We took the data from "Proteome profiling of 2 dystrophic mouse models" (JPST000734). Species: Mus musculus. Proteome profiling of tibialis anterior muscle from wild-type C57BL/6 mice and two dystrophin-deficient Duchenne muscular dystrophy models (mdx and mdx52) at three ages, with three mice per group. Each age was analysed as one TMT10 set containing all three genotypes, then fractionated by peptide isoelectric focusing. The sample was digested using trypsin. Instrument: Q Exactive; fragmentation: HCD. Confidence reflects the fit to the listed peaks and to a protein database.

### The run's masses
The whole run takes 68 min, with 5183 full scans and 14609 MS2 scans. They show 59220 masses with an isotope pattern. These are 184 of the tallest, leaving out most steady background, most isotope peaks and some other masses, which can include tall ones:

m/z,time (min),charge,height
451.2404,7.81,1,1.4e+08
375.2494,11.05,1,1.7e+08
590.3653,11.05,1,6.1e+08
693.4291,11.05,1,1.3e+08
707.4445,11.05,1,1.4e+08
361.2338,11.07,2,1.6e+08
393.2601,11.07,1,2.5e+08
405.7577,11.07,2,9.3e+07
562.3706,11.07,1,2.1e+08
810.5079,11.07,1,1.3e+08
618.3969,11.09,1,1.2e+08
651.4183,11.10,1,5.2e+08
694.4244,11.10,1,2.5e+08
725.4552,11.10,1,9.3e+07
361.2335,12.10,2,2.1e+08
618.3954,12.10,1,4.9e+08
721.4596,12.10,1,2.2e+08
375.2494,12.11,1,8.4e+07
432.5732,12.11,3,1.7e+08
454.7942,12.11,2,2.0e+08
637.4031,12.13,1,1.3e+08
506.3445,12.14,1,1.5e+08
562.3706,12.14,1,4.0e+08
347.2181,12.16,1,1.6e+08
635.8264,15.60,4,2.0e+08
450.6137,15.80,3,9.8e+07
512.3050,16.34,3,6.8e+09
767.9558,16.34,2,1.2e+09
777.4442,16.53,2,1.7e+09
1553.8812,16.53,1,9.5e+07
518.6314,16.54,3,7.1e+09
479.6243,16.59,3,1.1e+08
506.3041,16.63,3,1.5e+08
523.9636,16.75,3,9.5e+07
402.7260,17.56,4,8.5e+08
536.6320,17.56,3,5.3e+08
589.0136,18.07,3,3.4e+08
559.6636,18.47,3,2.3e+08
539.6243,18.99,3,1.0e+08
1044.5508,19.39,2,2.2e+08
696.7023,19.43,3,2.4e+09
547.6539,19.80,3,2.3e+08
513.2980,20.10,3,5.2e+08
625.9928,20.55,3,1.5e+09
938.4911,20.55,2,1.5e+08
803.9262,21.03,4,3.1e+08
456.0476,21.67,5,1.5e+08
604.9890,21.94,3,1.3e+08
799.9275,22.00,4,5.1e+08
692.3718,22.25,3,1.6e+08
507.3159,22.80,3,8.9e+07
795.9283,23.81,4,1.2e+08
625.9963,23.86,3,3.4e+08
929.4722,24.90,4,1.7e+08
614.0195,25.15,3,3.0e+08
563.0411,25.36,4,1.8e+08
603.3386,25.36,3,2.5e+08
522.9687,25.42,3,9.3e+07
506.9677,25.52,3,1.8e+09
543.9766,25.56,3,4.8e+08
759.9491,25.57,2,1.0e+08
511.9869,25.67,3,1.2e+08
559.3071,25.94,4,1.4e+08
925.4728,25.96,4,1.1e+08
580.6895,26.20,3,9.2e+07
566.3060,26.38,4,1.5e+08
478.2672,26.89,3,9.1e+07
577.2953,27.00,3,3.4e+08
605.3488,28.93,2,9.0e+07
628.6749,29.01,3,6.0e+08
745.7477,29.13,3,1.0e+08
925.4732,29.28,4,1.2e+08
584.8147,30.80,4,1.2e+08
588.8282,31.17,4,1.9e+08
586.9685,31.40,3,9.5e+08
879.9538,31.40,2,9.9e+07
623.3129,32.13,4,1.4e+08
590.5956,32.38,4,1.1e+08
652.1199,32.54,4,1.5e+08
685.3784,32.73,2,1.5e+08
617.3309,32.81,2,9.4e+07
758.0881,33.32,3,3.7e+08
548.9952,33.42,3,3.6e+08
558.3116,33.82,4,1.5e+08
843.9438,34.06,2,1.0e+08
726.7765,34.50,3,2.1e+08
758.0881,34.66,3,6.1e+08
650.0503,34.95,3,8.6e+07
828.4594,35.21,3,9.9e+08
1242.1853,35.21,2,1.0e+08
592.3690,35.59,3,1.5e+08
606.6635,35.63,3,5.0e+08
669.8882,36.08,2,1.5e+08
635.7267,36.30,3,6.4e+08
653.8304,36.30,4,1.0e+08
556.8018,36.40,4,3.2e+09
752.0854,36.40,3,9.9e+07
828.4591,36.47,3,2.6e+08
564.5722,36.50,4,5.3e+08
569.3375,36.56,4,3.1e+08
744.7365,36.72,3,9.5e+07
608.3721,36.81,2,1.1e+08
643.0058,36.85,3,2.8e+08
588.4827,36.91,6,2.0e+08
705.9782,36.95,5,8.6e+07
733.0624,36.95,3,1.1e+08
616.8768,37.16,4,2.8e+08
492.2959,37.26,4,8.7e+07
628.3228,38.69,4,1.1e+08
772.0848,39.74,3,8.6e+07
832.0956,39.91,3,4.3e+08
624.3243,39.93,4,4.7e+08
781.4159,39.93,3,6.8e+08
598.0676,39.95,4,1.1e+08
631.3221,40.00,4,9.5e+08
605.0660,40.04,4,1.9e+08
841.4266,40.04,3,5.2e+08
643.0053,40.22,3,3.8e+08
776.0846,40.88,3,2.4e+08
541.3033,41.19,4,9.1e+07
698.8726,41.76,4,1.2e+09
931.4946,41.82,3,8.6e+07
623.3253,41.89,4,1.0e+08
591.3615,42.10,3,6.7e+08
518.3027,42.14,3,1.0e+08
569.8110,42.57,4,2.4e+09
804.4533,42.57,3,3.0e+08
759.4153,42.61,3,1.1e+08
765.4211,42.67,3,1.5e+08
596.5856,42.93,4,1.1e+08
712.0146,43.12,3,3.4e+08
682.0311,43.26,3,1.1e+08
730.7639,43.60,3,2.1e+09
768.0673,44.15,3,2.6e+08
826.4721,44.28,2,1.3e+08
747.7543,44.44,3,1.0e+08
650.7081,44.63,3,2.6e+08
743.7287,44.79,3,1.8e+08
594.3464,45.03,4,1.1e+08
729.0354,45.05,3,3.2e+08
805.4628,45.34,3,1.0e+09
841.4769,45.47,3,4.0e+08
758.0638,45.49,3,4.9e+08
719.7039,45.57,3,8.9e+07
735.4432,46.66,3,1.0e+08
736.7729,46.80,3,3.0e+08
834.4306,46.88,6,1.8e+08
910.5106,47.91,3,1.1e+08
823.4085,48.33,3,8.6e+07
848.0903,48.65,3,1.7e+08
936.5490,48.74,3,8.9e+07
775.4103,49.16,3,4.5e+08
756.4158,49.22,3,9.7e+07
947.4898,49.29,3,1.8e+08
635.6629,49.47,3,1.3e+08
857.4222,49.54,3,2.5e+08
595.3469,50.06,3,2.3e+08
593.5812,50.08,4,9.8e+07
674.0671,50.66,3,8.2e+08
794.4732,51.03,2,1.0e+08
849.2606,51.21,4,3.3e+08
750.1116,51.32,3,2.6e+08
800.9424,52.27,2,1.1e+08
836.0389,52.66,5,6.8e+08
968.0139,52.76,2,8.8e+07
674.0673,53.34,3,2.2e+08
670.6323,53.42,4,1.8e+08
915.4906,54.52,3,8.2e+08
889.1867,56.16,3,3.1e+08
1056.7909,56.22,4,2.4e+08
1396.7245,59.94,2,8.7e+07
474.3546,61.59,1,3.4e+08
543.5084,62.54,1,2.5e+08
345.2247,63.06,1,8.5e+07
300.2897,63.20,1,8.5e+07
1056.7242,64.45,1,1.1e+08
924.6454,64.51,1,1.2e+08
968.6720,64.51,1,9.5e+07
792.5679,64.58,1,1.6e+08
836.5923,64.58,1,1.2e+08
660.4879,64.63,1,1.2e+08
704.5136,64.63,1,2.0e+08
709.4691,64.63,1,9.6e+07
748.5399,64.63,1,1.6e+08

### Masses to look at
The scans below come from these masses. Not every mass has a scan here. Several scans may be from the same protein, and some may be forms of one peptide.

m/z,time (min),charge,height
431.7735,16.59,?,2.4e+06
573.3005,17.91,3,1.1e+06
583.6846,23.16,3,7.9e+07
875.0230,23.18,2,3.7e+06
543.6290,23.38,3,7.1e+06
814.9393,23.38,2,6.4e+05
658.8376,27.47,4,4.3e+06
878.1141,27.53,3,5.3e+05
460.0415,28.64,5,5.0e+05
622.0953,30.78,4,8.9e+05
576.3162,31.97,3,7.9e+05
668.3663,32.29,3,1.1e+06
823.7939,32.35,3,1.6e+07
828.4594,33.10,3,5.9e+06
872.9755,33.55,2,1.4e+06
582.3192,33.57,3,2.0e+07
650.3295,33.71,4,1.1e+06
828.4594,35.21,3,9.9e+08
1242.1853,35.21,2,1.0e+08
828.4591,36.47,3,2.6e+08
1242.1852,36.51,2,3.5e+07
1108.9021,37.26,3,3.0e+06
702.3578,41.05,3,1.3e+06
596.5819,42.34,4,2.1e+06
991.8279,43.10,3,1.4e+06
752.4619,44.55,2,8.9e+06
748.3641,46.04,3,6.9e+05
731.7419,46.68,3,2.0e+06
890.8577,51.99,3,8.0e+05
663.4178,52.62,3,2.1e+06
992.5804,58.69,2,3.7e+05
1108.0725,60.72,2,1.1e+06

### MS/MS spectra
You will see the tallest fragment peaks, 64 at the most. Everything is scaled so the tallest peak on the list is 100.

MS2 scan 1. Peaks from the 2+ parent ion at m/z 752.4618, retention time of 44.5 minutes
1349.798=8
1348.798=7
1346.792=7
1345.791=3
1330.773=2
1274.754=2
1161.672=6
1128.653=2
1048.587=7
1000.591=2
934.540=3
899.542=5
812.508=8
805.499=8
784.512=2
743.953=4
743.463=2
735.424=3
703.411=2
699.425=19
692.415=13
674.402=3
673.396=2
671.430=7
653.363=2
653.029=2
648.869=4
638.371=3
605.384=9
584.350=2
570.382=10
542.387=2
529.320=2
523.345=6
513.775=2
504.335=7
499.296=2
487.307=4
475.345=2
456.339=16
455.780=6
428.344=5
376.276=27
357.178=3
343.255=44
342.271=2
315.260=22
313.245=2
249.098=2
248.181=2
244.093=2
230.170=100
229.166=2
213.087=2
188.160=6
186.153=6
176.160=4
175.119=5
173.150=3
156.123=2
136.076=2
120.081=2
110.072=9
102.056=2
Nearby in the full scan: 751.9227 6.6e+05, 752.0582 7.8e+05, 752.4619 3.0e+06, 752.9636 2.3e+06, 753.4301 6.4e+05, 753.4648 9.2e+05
Proposed sequence: (+229.16)-LINELSTQK(+229.16)
How sure: secure, 99%
Annotation: 376.276 y1; 504.335 y2; 605.384 y3; 692.415 y4; 805.499 y5; 934.540 y6; 1048.587 y7; 1161.672 y8; 343.255 b1; 456.339 b2; 570.382 b3; 699.425 b4; 812.508 b5; 899.542 b6; 1000.591 b7; 1128.653 b8; 487.307 y2-17; 674.402 y4-18; 315.260 a1; 428.344 a2; 542.387 a3; 671.430 a4; 784.512 a5; 743.463 precursor-18^2+; 743.953 precursor-17^2+; 244.093 NE internal; 357.178 INE internal; 102.056 E immonium; 230.170 cleaved tag

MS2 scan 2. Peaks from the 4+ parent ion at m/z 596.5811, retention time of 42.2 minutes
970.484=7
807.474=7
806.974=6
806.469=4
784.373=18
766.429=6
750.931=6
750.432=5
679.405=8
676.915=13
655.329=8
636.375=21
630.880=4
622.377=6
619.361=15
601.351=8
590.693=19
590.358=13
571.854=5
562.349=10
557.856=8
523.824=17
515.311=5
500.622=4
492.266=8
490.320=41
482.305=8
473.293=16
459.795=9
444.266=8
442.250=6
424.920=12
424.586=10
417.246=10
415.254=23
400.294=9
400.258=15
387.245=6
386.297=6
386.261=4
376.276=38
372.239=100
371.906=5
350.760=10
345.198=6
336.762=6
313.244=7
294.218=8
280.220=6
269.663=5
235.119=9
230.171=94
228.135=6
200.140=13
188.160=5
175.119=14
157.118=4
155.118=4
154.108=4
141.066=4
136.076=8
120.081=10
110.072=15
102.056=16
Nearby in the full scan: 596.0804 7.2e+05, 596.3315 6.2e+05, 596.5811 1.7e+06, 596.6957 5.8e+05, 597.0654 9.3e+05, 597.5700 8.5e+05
Proposed sequence: (+229.16)-DFYELEPHK(+229.16)FQ(+0.98)NK(+229.16)
How sure: secure, 98%
Annotation: 376.276 y1; 490.320 y2; 619.361 y3; 766.429 y4; 562.349 y5^2+; 630.880 y6^2+; 679.405 y7^2+; 345.198 b1; 492.266 b2; 655.329 b3; 784.373 b4; 473.293 y2-17; 601.351 y3-18; 102.056 E immonium; 110.072 H immonium; 120.081 F immonium; 136.076 Y immonium; 230.171 cleaved tag

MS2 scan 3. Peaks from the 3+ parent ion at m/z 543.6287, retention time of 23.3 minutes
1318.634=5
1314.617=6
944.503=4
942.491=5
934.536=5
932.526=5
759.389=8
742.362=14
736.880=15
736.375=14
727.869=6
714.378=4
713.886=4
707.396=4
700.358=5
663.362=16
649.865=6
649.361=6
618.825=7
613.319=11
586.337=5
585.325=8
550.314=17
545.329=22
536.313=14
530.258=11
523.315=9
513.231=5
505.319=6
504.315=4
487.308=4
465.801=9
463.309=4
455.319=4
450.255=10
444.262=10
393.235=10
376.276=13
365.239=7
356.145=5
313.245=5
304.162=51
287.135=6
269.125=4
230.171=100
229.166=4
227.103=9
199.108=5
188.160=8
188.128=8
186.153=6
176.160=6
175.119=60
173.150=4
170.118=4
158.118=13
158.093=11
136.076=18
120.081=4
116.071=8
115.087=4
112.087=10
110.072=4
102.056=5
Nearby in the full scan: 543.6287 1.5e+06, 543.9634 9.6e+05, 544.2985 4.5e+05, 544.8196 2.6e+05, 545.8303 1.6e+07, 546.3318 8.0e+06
Proposed sequence: (+229.16)-YGYEK(+229.16)PEER
How sure: secure, 99%
Annotation: 175.119 y1; 304.162 y2; 530.258 y4; 444.262 y5^2+; 618.825 y8^2+; 393.235 b1; 450.255 b2; 613.319 b3; 742.362 b4; 550.314 b5^2+; 663.362 b7^2+; 158.093 y1-17; 287.135 y2-17; 513.231 y4-17; 365.239 a1; 585.325 a3; 199.108 PE-28 internal; 227.103 PE internal; 356.145 PEE internal; 455.319 K(+229.16)P internal; 487.308 EK(+229.16) internal; 707.396 GYEK(+229.16) internal; 102.056 E immonium; 112.087 R-17 immonium; 136.076 Y immonium; 230.171 cleaved tag

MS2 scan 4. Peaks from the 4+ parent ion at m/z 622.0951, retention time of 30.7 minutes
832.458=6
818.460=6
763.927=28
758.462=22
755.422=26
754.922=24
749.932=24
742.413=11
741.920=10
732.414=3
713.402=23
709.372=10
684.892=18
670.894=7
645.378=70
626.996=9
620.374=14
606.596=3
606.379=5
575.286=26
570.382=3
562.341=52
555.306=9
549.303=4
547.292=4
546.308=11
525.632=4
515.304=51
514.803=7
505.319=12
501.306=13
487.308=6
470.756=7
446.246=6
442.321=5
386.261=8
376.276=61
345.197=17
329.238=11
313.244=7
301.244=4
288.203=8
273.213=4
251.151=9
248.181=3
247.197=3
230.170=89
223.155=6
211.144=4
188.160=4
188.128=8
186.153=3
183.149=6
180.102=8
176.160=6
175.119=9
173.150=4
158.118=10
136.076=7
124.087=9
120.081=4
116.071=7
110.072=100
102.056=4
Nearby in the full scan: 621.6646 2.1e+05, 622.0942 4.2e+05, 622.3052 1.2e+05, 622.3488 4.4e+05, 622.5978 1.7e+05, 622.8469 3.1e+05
Proposed sequence: (+229.16)-DTEPK(+229.16)PLEGTHLM(+15.99)GEK(+229.16)
How sure: secure, 99%
Annotation: 376.276 y1; 505.319 y2; 562.341 y3; 709.372 y4; 345.197 b1; 446.246 b2; 575.286 b3; 515.304 b5^2+; 620.374 b7^2+; 684.892 b8^2+; 713.402 b9^2+; 763.927 b10^2+; 832.458 b11^2+; 555.306 b11^3+; 487.308 y2-18; 645.378 y4-64; 758.462 y5-64; 754.922 b10-18^2+; 755.422 b10-17^2+; 547.292 a3; 183.149 PL-28 internal; 211.144 PL internal; 223.155 HL-28 internal; 251.151 HL internal; 102.056 E immonium; 110.072 H immonium; 230.170 cleaved tag

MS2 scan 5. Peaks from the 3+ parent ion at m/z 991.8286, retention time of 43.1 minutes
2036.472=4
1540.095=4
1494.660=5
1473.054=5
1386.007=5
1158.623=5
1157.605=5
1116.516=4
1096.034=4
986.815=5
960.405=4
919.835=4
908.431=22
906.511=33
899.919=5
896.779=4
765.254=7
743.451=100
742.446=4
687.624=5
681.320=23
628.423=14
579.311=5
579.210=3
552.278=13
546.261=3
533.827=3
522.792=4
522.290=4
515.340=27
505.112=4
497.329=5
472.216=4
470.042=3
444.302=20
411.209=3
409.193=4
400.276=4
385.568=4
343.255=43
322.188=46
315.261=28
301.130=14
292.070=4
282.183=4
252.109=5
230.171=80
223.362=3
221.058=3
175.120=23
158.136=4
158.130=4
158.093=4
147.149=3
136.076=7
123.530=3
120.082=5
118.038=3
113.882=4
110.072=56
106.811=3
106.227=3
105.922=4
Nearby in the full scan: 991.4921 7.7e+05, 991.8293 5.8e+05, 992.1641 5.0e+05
Proposed sequence: (+229.16)-LTALDYHNPSGFNC(+57.02)K(+229.16)DETEFR with an M+1 precursor
How sure: secure, 99%
Annotation: 175.120 y1; 322.188 y2; 552.278 y4; 681.320 y5; 908.431 y13^2+; 343.255 b1; 444.302 b2; 515.340 b3; 628.423 b4; 743.451 b5; 906.511 b6; 522.290 b7^2+; 579.311 b8^2+; 158.093 y1-17; 899.919 y13-17^2+; 497.329 b3-18; 315.261 a1; 252.109 HN internal; 301.130 YH internal; 110.072 H immonium; 120.082 F immonium; 136.076 Y immonium; 230.171 cleaved tag; 522.792 b7^2+ 13C

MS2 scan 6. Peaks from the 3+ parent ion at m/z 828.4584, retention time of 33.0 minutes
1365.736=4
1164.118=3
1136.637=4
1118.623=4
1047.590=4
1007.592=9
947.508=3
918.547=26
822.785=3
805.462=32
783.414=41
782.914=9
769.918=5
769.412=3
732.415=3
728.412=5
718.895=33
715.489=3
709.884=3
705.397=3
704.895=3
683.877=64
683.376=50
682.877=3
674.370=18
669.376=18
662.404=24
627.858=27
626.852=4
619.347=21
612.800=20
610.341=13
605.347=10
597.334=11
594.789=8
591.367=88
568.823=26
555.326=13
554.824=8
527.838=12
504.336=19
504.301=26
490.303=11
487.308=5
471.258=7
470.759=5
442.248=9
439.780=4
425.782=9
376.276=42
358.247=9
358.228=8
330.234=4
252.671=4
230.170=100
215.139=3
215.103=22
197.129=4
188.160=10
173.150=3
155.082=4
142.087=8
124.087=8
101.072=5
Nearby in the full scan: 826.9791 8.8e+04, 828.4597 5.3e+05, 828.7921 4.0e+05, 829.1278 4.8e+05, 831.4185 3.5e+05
Proposed sequence: (+229.16)-QK(+229.16)YEETQAELE(+14.02)ASQK(+229.16)
How sure: probable, 90%
Annotation: 376.276 y1; 504.336 y2; 252.671 y2^2+; 591.367 y3; 662.404 y4; 805.462 y5; 918.547 y6; 1047.590 y7; 1118.623 y8; 674.370 y10^2+; 358.228 b1; 715.489 b2; 358.247 b2^2+; 439.780 b3^2+; 1007.592 b4; 504.301 b4^2+; 1136.637 b5; 568.823 b5^2+; 619.347 b6^2+; 1365.736 b7; 683.376 b7^2+; 718.895 b8^2+; 783.414 b9^2+; 487.308 y2-17; 610.341 b6-18^2+; 709.884 b8-18^2+; 330.234 a1; 822.785 precursor-17^3+; 215.103 E(+14.02)A internal; 101.072 Q immonium; 230.170 cleaved tag; 683.877 b7^2+ 13C

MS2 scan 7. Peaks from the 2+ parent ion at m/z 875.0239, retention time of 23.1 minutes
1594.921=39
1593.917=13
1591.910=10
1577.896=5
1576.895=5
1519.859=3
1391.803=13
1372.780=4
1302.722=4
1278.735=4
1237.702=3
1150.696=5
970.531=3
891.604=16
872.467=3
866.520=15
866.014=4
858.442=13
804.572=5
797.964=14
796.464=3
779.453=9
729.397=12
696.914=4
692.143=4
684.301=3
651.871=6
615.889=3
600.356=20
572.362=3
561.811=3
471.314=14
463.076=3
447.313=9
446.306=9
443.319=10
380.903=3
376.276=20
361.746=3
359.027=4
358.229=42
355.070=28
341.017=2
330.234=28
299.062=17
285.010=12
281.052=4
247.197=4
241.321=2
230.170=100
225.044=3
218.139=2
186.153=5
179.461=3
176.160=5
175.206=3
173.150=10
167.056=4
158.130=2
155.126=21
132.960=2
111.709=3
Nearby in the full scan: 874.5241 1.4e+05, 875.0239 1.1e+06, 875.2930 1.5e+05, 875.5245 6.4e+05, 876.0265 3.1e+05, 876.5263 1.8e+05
Proposed sequence: (+229.16)-QLEEESK(+229.16)AK(+229.16)
How sure: secure, 99%
Annotation: 376.276 y1; 447.313 y2; 804.572 y3; 891.604 y4; 446.306 y4^2+; 1278.735 y7; 358.229 b1; 471.314 b2; 600.356 b3; 729.397 b4; 858.442 b5; 1302.722 b7; 651.871 b7^2+; 330.234 a1; 443.319 a2; 572.362 a3; 866.014 precursor-18^2+; 230.170 cleaved tag

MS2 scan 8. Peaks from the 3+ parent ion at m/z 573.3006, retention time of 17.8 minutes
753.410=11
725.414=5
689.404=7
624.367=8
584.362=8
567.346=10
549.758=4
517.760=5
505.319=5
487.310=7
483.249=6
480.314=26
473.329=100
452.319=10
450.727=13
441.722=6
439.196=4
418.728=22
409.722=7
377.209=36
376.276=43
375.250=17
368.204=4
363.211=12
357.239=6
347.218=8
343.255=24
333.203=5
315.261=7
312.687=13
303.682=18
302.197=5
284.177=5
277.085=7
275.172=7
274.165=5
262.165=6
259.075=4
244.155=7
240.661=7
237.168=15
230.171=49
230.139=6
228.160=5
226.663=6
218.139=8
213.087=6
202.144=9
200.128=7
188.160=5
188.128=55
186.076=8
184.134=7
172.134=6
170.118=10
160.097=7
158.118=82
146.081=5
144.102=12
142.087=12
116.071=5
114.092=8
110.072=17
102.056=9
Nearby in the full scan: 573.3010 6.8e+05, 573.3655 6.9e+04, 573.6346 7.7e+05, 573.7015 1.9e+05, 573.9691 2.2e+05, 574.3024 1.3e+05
Proposed sequence: (+229.16)-LHSGEM(+15.99)ESEPK(+229.16)
How sure: secure, 99%
Annotation: 376.276 y1; 473.329 y2; 237.168 y2^2+; 689.404 y4; 483.249 y6^2+; 343.255 b1; 480.314 b2; 240.661 b2^2+; 567.346 b3; 284.177 b3^2+; 624.367 b4; 312.687 b4^2+; 753.410 b5; 377.209 b5^2+; 450.727 b6^2+; 584.362 y3-18; 275.172 b3-18^2+; 303.682 b4-18^2+; 368.204 b5-18^2+; 441.722 b6-18^2+; 549.758 b8-18^2+; 315.261 a1; 452.319 a2; 725.414 a5; 259.075 EM(+15.99)-18 internal; 277.085 EM(+15.99) internal; 102.056 E immonium; 110.072 H immonium; 230.171 cleaved tag

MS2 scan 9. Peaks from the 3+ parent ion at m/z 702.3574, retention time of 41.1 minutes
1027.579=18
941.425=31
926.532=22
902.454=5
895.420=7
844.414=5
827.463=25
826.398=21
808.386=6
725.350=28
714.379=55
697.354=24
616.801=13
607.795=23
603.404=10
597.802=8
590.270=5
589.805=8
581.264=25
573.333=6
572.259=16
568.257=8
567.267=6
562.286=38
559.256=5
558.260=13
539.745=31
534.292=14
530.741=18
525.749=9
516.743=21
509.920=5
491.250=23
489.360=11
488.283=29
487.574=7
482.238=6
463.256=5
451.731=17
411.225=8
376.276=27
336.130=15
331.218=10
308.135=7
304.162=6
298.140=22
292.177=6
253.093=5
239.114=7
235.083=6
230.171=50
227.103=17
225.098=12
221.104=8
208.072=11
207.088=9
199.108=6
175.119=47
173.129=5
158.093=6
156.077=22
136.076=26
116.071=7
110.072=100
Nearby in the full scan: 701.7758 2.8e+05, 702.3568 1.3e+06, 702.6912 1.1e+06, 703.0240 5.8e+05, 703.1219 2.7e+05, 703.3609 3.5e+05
Proposed sequence: (+229.16)-TC(+57.02)AYTN(+0.98)HTVLPEALER
How sure: secure, 99%
Annotation: 175.119 y1; 304.162 y2; 488.283 y4; 714.379 y6; 827.463 y7; 926.532 y8; 1027.579 y9; 331.218 b1; 491.250 b2; 562.286 b3; 725.350 b4; 826.398 b5; 941.425 b6; 539.745 b7^2+; 590.270 b8^2+; 158.093 y1-17; 697.354 y6-17; 808.386 b5-18; 530.741 b7-18^2+; 581.264 b8-18^2+; 463.256 a2; 534.292 a3; 199.108 PE-28 internal; 221.104 HT-18 internal; 225.098 N(+0.98)H-28 internal; 227.103 PE internal; 239.114 HT internal; 253.093 N(+0.98)H internal; 298.140 PEA internal; 411.225 LPEA internal; 110.072 H immonium; 136.076 Y immonium; 230.171 cleaved tag

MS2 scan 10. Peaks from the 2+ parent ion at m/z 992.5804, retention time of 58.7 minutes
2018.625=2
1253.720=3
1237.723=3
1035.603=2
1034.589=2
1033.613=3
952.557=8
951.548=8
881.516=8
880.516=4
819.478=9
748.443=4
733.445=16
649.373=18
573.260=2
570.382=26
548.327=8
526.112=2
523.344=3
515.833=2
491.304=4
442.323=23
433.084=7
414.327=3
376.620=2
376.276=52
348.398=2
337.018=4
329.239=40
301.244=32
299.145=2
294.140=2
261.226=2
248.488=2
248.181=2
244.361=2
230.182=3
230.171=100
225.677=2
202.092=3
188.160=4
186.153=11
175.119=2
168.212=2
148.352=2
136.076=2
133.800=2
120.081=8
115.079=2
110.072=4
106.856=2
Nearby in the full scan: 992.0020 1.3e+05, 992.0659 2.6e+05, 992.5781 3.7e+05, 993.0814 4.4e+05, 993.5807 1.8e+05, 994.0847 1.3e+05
Proposed sequence: (+229.16)-VIQYFATIAVTGDK(+229.16)
How sure: secure, 99%
Annotation: 376.276 y1; 491.304 y2; 548.327 y3; 649.373 y4; 748.443 y5; 819.478 y6; 1033.613 y8; 329.239 b1; 442.323 b2; 570.382 b3; 733.445 b4; 880.516 b5; 951.548 b6; 1034.589 b7-18; 301.244 a1; 414.327 a2; 120.081 F immonium; 136.076 Y immonium; 230.171 cleaved tag; 952.557 b6 13C

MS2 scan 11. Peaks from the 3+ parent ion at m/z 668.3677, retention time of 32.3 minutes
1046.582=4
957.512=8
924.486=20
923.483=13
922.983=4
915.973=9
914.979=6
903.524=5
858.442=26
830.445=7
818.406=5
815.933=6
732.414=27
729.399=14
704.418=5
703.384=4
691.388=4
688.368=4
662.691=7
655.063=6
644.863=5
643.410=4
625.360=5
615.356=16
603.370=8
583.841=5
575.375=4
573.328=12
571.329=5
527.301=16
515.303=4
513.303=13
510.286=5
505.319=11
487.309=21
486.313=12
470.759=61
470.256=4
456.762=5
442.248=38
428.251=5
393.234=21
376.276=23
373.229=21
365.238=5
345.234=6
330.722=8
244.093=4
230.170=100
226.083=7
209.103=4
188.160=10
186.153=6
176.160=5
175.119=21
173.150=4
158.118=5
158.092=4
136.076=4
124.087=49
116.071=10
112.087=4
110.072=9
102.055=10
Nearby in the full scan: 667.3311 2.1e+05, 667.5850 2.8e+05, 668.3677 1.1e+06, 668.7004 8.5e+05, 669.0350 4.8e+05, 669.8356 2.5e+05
Proposed sequence: (+229.16)-E(+14.02)LENEVE(+14.02)NEQK(+229.16)R
How sure: probable, 90%
Annotation: 175.119 y1; 330.722 y3^2+; 903.524 y5; 1046.582 y6; 573.328 y7^2+; 815.933 y11^2+; 373.229 b1; 486.313 b2; 615.356 b3; 729.399 b4; 858.442 b5; 957.512 b6; 158.092 y1-17; 643.410 y3-17; 345.234 a1; 830.445 a5; 662.691 precursor-17^3+; 102.055 E immonium; 112.087 R-17 immonium; 230.170 cleaved tag

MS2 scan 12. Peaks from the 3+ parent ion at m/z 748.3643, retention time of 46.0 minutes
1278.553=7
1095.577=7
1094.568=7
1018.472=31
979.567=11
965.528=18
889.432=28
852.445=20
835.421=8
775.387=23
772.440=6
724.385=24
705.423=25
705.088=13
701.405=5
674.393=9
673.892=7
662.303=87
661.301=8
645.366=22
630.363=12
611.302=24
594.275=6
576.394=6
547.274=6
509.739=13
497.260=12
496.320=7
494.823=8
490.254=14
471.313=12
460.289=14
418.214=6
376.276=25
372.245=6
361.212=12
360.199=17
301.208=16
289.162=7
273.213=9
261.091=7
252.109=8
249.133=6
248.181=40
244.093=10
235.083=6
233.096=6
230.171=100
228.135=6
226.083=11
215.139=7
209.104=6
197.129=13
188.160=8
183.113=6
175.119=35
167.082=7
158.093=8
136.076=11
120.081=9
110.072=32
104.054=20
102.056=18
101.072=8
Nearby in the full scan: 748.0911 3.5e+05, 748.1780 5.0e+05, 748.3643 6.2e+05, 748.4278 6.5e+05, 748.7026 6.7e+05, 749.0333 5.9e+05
Proposed sequence: (+229.16)-MEGDLNEMEIQLNHANR
How sure: secure, 99%
Annotation: 175.119 y1; 289.162 y2; 360.199 y3; 497.260 y4; 249.133 y4^2+; 611.302 y5; 724.385 y6; 852.445 y7; 965.528 y8; 1094.568 y9; 361.212 b1; 490.254 b2; 547.274 b3; 662.303 b4; 775.387 b5; 889.432 b6; 1018.472 b7; 1278.553 b9; 158.093 y1-17; 594.275 y5-17; 835.421 y7-17; 418.214 y7-17^2+; 209.104 HA internal; 226.083 NE-18 internal; 228.135 LN internal; 233.096 EM-28 internal; 244.093 NE internal; 252.109 NH internal; 261.091 EM internal; 101.072 Q immonium; 102.056 E immonium; 104.054 M immonium; 110.072 H immonium; 230.171 cleaved tag; 1095.577 y9 13C

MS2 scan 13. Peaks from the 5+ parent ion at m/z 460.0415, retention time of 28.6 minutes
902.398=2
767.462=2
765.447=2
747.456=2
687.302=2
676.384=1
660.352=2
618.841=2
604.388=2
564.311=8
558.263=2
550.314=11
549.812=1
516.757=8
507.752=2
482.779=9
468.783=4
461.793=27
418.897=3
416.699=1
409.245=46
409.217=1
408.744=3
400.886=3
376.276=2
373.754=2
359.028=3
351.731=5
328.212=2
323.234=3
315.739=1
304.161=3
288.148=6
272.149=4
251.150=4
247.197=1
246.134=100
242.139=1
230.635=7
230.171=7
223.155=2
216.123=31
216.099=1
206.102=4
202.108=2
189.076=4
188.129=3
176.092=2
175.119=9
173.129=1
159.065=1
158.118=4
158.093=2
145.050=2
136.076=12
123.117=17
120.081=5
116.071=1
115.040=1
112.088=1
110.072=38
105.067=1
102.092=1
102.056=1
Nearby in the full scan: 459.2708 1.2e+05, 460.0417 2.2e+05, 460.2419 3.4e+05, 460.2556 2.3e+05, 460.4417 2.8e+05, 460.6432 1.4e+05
Proposed sequence: (+229.16)-K(+229.16)DDFYHLSQEDRER
How sure: secure, 99%
Annotation: 175.119 y1; 304.161 y2; 230.635 y3^2+; 288.148 y4^2+; 416.699 y6^2+; 516.757 y8^2+; 351.731 b2^2+; 409.245 b3^2+; 482.779 b4^2+; 564.311 b5^2+; 158.093 y1-17; 558.263 y4-17; 687.302 y5-17; 902.398 y7-17; 507.752 y8-18^2+; 102.056 E immonium; 110.072 H immonium; 112.088 R-17 immonium; 120.081 F immonium; 136.076 Y immonium; 230.171 cleaved tag

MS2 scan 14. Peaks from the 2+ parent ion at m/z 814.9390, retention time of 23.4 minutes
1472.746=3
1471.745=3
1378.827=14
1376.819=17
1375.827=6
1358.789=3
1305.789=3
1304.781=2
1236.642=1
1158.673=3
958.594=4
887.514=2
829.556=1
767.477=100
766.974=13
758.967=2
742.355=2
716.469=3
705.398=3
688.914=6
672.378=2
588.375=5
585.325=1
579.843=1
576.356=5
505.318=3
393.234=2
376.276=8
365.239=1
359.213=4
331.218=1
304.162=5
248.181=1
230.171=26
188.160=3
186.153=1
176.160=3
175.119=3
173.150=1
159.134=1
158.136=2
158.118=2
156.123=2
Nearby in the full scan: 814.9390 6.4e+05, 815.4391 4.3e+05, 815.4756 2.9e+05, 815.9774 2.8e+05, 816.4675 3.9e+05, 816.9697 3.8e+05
Same neutral mass as scan 3, in a different charge state and at about the same time. Shared peaks include that scan's b1, b4, y1 and y2.
Proposed sequence: (+229.16)-YGYEK(+229.16)PEER
How sure: probable, 90%
Annotation: 175.119 y1; 304.162 y2; 887.514 y5; 1236.642 y8; 393.234 b1; 742.355 b4; 365.239 a1; 585.325 a3; 230.171 cleaved tag

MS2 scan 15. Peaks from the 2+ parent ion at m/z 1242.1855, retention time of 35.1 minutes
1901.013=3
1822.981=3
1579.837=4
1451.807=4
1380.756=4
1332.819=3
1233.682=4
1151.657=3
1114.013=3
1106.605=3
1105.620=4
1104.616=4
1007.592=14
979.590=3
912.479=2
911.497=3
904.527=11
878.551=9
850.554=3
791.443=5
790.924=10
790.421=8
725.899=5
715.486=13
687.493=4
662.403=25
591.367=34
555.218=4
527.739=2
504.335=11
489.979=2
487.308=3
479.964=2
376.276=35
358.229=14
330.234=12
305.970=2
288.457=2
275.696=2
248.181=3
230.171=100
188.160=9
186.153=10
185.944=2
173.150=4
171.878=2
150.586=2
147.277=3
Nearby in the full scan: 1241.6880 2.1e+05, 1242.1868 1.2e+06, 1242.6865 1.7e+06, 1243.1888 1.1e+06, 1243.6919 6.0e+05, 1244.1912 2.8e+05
Same neutral mass as scan 6, at another charge, but 2 min later. A modification may sit on another residue here, which would move the fragments between the two sites. Shared peaks include that scan's b1, b2, b4, y1, y2, y3 and y4.
Proposed sequence: (+229.16)-QK(+229.16)YEE(+14.02)TQAELEASQK(+229.16)
How sure: probable, 85%
Annotation: 376.276 y1; 504.335 y2; 591.367 y3; 662.403 y4; 791.443 y5; 904.527 y6; 1104.616 y8; 358.229 b1; 715.486 b2; 878.551 b3; 1007.592 b4; 725.899 b8^2+; 1579.837 b9; 790.421 b9^2+; 487.308 y2-17; 330.234 a1; 687.493 a2; 850.554 a3; 1233.682 precursor-17^2+; 230.171 cleaved tag; 790.924 b9^2+ 13C; 1105.620 y8 13C

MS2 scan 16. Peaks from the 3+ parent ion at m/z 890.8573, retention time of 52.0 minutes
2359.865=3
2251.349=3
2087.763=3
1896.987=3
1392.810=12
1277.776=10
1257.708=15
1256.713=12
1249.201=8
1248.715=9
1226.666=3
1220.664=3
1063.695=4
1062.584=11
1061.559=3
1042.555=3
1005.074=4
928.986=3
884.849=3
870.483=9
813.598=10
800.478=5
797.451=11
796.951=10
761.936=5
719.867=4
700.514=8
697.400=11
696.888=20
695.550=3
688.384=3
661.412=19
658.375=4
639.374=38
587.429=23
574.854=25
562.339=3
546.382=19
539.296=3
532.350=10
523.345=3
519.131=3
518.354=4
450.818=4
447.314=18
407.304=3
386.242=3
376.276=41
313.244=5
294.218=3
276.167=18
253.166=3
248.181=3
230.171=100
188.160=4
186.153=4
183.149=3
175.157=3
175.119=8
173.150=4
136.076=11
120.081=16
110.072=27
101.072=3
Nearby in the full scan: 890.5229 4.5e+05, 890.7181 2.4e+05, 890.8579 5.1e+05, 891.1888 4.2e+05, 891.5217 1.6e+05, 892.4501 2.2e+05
Proposed sequence: (+229.16)-K(+229.16)LLSYVDDEAFIRDVAK(+229.16) with an M+1 precursor
How sure: secure, 99%
Annotation: 376.276 y1; 447.314 y2; 546.382 y3; 661.412 y4; 574.854 y8^2+; 639.374 y9^2+; 696.888 y10^2+; 928.986 y14^2+; 587.429 b1; 294.218 b1^2+; 700.514 b2; 813.598 b3; 407.304 b3^2+; 450.818 b4^2+; 1063.695 b5; 532.350 b5^2+; 1277.776 b7; 1392.810 b8; 796.951 b10^2+; 870.483 b11^2+; 1005.074 b13^2+; 1062.584 b14^2+; 800.478 y5-17; 523.345 b5-18^2+; 884.849 precursor-17^3+; 120.081 F immonium; 136.076 Y immonium; 230.171 cleaved tag; 797.451 b10^2+ 13C

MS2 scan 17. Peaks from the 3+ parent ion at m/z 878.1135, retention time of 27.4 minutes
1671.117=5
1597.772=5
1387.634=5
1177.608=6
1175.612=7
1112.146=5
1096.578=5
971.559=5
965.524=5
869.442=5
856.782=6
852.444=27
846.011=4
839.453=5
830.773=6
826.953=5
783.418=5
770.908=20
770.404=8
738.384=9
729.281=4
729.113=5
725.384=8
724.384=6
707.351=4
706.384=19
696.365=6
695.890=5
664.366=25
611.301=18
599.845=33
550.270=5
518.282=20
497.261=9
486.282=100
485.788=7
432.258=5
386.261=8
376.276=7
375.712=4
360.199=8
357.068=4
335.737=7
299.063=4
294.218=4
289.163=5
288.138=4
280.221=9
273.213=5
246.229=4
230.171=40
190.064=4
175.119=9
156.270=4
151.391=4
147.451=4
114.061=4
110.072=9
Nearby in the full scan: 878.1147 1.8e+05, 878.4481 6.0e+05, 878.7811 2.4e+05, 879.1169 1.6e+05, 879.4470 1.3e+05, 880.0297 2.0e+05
Relative to scan 12, this peptide measures about 389.25 Da heavier. The peaks in common include scan 12's y1, y2, y3, y4, y5, y6, y7 and y8.
Proposed sequence: (+229.16)-K(+229.16)M(+15.99)EGDLNEM(+15.99)EIQLNHANR
How sure: secure, 99%
Annotation: 175.119 y1; 289.163 y2; 360.199 y3; 497.261 y4; 611.301 y5; 724.384 y6; 852.444 y7; 965.524 y8; 1597.772 y13; 294.218 b1^2+; 432.258 b3^2+; 518.282 b5^2+; 696.365 b8^2+; 707.351 y6-17; 1177.608 y10-64; 971.559 b5-64; 856.782 precursor-64^3+; 110.072 H immonium; 230.171 cleaved tag

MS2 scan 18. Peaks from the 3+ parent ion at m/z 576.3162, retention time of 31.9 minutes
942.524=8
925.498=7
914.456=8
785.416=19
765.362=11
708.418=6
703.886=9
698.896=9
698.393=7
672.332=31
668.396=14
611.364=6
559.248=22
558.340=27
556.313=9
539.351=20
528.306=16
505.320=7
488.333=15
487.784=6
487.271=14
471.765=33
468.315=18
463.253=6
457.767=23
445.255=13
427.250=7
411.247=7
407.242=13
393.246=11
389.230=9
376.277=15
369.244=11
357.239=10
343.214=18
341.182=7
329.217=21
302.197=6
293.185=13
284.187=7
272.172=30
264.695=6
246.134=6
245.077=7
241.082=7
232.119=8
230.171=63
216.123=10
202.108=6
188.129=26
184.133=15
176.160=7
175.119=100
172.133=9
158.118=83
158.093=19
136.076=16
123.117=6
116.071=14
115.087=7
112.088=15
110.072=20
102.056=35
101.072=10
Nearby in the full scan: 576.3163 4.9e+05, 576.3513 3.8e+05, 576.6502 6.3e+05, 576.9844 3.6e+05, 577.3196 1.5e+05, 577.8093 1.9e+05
Proposed sequence: (+229.16)-RVAEQELLD(-18.01)ASER
How sure: uncertain, 60%
Alternative assignments: (+229.16)-RVAEQELLDAS(-18.01)ER (outside chance, 20%); (+229.16)-RVAEQELLDASE(-18.01)R (outside chance, 10%)
Annotation (first sequence): 175.119 y1; 559.248 y5; 672.332 y6; 785.416 y7; 914.456 y8; 343.214 b4^2+; 407.242 b5^2+; 942.524 b6; 471.765 b6^2+; 528.306 b7^2+; 158.093 y1-17; 468.315 b2-17; 539.351 b3-17; 668.396 b4-17; 925.498 b6-17; 463.253 b6-17^2+; 101.072 Q immonium; 102.056 E immonium; 112.088 R-17 immonium; 230.171 cleaved tag

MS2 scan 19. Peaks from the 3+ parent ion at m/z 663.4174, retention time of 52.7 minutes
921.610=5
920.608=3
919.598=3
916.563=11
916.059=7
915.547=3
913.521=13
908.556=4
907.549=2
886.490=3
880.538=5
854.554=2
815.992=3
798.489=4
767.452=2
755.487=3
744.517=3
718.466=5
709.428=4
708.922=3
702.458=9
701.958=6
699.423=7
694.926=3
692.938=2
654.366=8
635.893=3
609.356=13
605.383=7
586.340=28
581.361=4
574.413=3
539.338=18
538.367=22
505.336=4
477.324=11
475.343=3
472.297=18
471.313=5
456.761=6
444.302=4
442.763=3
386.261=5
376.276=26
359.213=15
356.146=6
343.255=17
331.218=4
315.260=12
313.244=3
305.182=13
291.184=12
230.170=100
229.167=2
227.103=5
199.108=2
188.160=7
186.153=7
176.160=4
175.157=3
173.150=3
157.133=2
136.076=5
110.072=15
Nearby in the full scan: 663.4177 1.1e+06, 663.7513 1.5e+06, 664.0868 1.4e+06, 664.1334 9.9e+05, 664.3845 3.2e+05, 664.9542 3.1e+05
Proposed sequence: (+229.16)-LQDLVDK(+229.16)LQTK(+229.16)
How sure: secure, 99%
Annotation: 376.276 y1; 477.324 y2; 605.383 y3; 718.466 y4; 538.367 y5^2+; 701.958 y8^2+; 343.255 b1; 471.313 b2; 586.340 b3; 699.423 b4; 798.489 b5; 913.521 b6; 635.893 b7^2+; 315.260 a1; 230.170 cleaved tag; 702.458 y8^2+ 13C

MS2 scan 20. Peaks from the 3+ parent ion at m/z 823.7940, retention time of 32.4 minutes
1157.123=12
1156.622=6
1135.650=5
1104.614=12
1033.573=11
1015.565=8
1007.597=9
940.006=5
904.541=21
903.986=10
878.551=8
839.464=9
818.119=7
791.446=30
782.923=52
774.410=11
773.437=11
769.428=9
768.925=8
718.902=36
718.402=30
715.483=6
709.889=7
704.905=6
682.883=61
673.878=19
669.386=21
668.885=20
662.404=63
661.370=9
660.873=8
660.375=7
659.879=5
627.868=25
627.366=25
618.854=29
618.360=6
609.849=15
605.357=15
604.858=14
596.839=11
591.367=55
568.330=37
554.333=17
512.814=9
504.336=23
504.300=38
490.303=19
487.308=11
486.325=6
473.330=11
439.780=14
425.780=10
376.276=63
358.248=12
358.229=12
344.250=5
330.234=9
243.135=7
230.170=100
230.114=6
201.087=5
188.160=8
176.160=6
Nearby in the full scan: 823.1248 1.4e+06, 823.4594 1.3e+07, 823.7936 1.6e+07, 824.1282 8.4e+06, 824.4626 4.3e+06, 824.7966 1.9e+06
Compared with scan 6, this peptide measures about 13.99 Da lighter. Shared peaks include that scan's b2^2+, b3^2+, b4, b4^2+, y1, y2, y3 and y4. Shifted by that mass: that scan's y7 to 1033.573, y8 to 1104.614.
Proposed sequence: (+229.16)-QK(+229.16)YEETQAELEASQK(+229.16)
How sure: probable, 90%
Annotation: 376.276 y1; 504.336 y2; 591.367 y3; 662.404 y4; 791.446 y5; 1033.573 y7; 1104.614 y8; 358.229 b1; 715.483 b2; 358.248 b2^2+; 878.551 b3; 439.780 b3^2+; 1007.597 b4; 504.300 b4^2+; 940.006 b12^2+; 486.325 y2-18; 487.308 y2-17; 773.437 y5-18; 1015.565 y7-18; 709.889 b8-18^2+; 330.234 a1; 818.119 precursor-17^3+; 201.087 AE internal; 230.114 TQ internal; 243.135 EL internal; 230.170 cleaved tag

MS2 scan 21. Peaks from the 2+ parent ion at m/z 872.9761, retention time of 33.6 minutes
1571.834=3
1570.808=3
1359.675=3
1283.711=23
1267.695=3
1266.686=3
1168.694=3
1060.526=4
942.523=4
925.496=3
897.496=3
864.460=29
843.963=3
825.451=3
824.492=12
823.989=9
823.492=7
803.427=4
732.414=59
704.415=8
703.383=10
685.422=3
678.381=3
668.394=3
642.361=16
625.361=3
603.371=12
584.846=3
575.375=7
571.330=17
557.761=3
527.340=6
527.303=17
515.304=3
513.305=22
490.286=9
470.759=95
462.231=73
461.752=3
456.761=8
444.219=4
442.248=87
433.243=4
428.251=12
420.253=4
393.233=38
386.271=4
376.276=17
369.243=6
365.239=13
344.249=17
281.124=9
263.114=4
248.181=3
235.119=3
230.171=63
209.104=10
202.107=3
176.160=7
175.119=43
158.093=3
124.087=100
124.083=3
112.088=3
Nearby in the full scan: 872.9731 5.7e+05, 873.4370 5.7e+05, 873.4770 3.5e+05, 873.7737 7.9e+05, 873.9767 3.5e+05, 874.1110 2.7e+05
Proposed sequence: (+229.16)-RVAEQELLDASER
How sure: secure, 99%
Annotation: 175.119 y1; 462.231 y4; 803.427 y7; 1060.526 y9; 1359.675 y12; 386.271 b1; 685.422 b4; 942.523 b6; 1168.694 b8; 584.846 b8^2+; 1283.711 b9; 642.361 b9^2+; 158.093 y1-17; 444.219 y4-18; 668.394 b4-17; 925.496 b6-17; 1266.686 b9-17; 864.460 precursor-17^2+; 112.088 R-17 immonium; 230.171 cleaved tag; 1267.695 b9-17 13C

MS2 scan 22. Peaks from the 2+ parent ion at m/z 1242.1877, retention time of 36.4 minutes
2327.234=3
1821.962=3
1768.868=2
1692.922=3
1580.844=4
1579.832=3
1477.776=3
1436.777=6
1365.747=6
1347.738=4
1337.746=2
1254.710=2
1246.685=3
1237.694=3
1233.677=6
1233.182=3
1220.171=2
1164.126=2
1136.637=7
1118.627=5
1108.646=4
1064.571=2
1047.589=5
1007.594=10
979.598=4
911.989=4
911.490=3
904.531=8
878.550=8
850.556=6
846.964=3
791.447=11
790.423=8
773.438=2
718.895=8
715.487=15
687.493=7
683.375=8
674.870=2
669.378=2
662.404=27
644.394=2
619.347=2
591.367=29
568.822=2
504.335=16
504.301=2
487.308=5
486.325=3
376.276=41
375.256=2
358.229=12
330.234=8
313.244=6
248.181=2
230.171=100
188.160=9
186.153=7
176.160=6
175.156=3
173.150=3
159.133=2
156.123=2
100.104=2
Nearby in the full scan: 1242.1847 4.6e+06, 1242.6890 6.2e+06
Same precursor as scan 15. A modification may sit on another residue here, which would move the fragments between the two sites. The peaks in common include scan 15's b9, b9^2+, y1, y2, y3, y4, y5 and y6.
Proposed sequence: (+229.16)-QK(+229.16)YEETQAE(+14.02)LEASQK(+229.16)
How sure: probable, 90%
Annotation: 376.276 y1; 504.335 y2; 591.367 y3; 662.404 y4; 791.447 y5; 904.531 y6; 1047.589 y7; 1118.627 y8; 1246.685 y9; 1347.738 y10; 1768.868 y13; 358.229 b1; 715.487 b2; 878.550 b3; 1007.594 b4; 1136.637 b5; 1237.694 b6; 1365.747 b7; 683.375 b7^2+; 1436.777 b8; 718.895 b8^2+; 1579.832 b9; 790.423 b9^2+; 1692.922 b10; 846.964 b10^2+; 1821.962 b11; 911.490 b11^2+; 486.325 y2-18; 487.308 y2-17; 644.394 y4-18; 773.438 y5-18; 330.234 a1; 687.493 a2; 850.556 a3; 979.598 a4; 1108.646 a5; 1337.746 a7; 1233.182 precursor-18^2+; 1233.677 precursor-17^2+; 230.171 cleaved tag; 911.989 b11^2+ 13C; 1580.844 b9 13C

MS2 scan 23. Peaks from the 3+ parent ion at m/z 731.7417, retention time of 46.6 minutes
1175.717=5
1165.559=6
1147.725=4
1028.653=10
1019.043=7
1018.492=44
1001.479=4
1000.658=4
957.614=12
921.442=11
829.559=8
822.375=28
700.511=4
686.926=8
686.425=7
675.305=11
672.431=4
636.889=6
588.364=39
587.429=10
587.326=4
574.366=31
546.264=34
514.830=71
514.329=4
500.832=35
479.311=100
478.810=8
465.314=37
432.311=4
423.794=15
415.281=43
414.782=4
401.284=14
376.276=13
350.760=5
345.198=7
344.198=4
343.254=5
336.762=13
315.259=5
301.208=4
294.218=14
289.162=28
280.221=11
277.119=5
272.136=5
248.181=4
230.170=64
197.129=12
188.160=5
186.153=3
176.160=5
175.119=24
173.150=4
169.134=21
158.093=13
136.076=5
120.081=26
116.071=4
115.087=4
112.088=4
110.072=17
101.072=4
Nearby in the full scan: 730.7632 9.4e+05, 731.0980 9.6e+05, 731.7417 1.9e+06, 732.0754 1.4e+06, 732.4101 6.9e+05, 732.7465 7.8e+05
Proposed sequence: (+229.16)-K(+229.16)IEQAFPVFEGAEGGR
How sure: secure, 99%
Annotation: 175.119 y1; 289.162 y3; 546.264 y6; 675.305 y7; 822.375 y8; 921.442 y9; 1018.492 y10; 1165.559 y11; 587.429 b1; 294.218 b1^2+; 700.511 b2; 350.760 b2^2+; 829.559 b3; 415.281 b3^2+; 957.614 b4; 479.311 b4^2+; 1028.653 b5; 514.830 b5^2+; 1175.717 b6; 588.364 b6^2+; 636.889 b7^2+; 686.425 b8^2+; 158.093 y1-17; 272.136 y3-17; 1000.658 a5; 1147.725 a6; 169.134 PV-28 internal; 197.129 PV internal; 277.119 FE internal; 344.198 FPV internal; 101.072 Q immonium; 112.088 R-17 immonium; 120.081 F immonium; 230.170 cleaved tag; 686.926 b8^2+ 13C

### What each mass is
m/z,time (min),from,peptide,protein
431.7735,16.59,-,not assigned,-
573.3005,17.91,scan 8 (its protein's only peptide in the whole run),(+229.16)-LHSGEM(+15.99)ESEPK(+229.16),Vcam1 (rests on one peptide)
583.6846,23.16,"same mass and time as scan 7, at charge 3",(+229.16)-QLEEESK(+229.16)AK(+229.16),Myh4 (or a close relative)
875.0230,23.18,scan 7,(+229.16)-QLEEESK(+229.16)AK(+229.16),Myh4 (or a close relative)
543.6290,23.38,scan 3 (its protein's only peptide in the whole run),(+229.16)-YGYEK(+229.16)PEER,Ube2g1 (rests on one peptide)
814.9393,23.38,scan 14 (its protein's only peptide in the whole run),(+229.16)-YGYEK(+229.16)PEER,Ube2g1 (rests on one peptide)
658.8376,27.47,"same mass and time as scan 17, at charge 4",(+229.16)-K(+229.16)M(+15.99)EGDLNEM(+15.99)EIQLNHANR,Myh4 (or a close relative)
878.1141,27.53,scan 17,(+229.16)-K(+229.16)M(+15.99)EGDLNEM(+15.99)EIQLNHANR,Myh4 (or a close relative)
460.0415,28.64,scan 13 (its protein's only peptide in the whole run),(+229.16)-K(+229.16)DDFYHLSQEDRER,Vezt (rests on one peptide)
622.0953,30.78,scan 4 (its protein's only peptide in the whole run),(+229.16)-DTEPK(+229.16)PLEGTHLM(+15.99)GEK(+229.16),Slc40a1 (rests on one peptide)
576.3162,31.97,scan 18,(+229.16)-RVAEQELLD(-18.01)ASER (site uncertain),Myh4
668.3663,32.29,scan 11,(+229.16)-E(+14.02)LENEVE(+14.02)NEQK(+229.16)R,Myh4
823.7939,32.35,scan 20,(+229.16)-QK(+229.16)YEETQAELEASQK(+229.16),Myh4
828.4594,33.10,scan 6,(+229.16)-QK(+229.16)YEETQAELE(+14.02)ASQK(+229.16),Myh4
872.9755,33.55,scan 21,(+229.16)-RVAEQELLDASER,Myh4
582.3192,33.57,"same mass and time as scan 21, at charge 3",(+229.16)-RVAEQELLDASER,Myh4
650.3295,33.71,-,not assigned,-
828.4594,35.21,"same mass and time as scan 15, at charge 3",(+229.16)-QK(+229.16)YEE(+14.02)TQAELEASQK(+229.16),Myh4
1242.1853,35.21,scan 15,(+229.16)-QK(+229.16)YEE(+14.02)TQAELEASQK(+229.16),Myh4
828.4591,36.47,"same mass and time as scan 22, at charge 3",(+229.16)-QK(+229.16)YEETQAE(+14.02)LEASQK(+229.16),Myh4
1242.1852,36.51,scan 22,(+229.16)-QK(+229.16)YEETQAE(+14.02)LEASQK(+229.16),Myh4
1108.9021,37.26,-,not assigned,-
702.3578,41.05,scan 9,(+229.16)-TC(+57.02)AYTN(+0.98)HTVLPEALER,Pygm (or a close relative)
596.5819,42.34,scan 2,(+229.16)-DFYELEPHK(+229.16)FQ(+0.98)NK(+229.16),Pygm
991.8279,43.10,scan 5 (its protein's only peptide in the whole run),(+229.16)-LTALDYHNPSGFNC(+57.02)K(+229.16)DETEFR with an M+1 precursor,RTRAF (rests on one peptide)
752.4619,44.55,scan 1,(+229.16)-LINELSTQK(+229.16),Myh4
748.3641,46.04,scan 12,(+229.16)-MEGDLNEMEIQLNHANR,Myh4 (or a close relative)
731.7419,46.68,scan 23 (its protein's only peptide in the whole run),(+229.16)-K(+229.16)IEQAFPVFEGAEGGR,gag (rests on one peptide)
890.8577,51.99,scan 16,(+229.16)-K(+229.16)LLSYVDDEAFIRDVAK(+229.16) with an M+1 precursor,Pygm
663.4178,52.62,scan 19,(+229.16)-LQDLVDK(+229.16)LQTK(+229.16),Myh4
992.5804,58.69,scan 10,(+229.16)-VIQYFATIAVTGDK(+229.16),Myh4 (or a close relative)
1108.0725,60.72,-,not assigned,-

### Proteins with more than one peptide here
- Scans 1, 6, 7, 10, 11, 12, 15, 17, 18, 19, 20, 21 and 22: 9 peptides of Myosin-4 (Myh4, Q5SX39). These scans cover residues 192-205, 1273-1281, 1322-1330, 1462-1476, 1621-1638, 1704-1716, 1825-1836 and 1868-1878 of its 1939 residues. 4 of the peptides could also come from a close relative.
- Scans 2, 9 and 16: 3 peptides of Glycogen phosphorylase, muscle form (Pygm, Q9WUB3). These scans cover residues 372-387, 471-483 and 521-537 of its 842 residues. 1 of the peptides could also come from a close relative.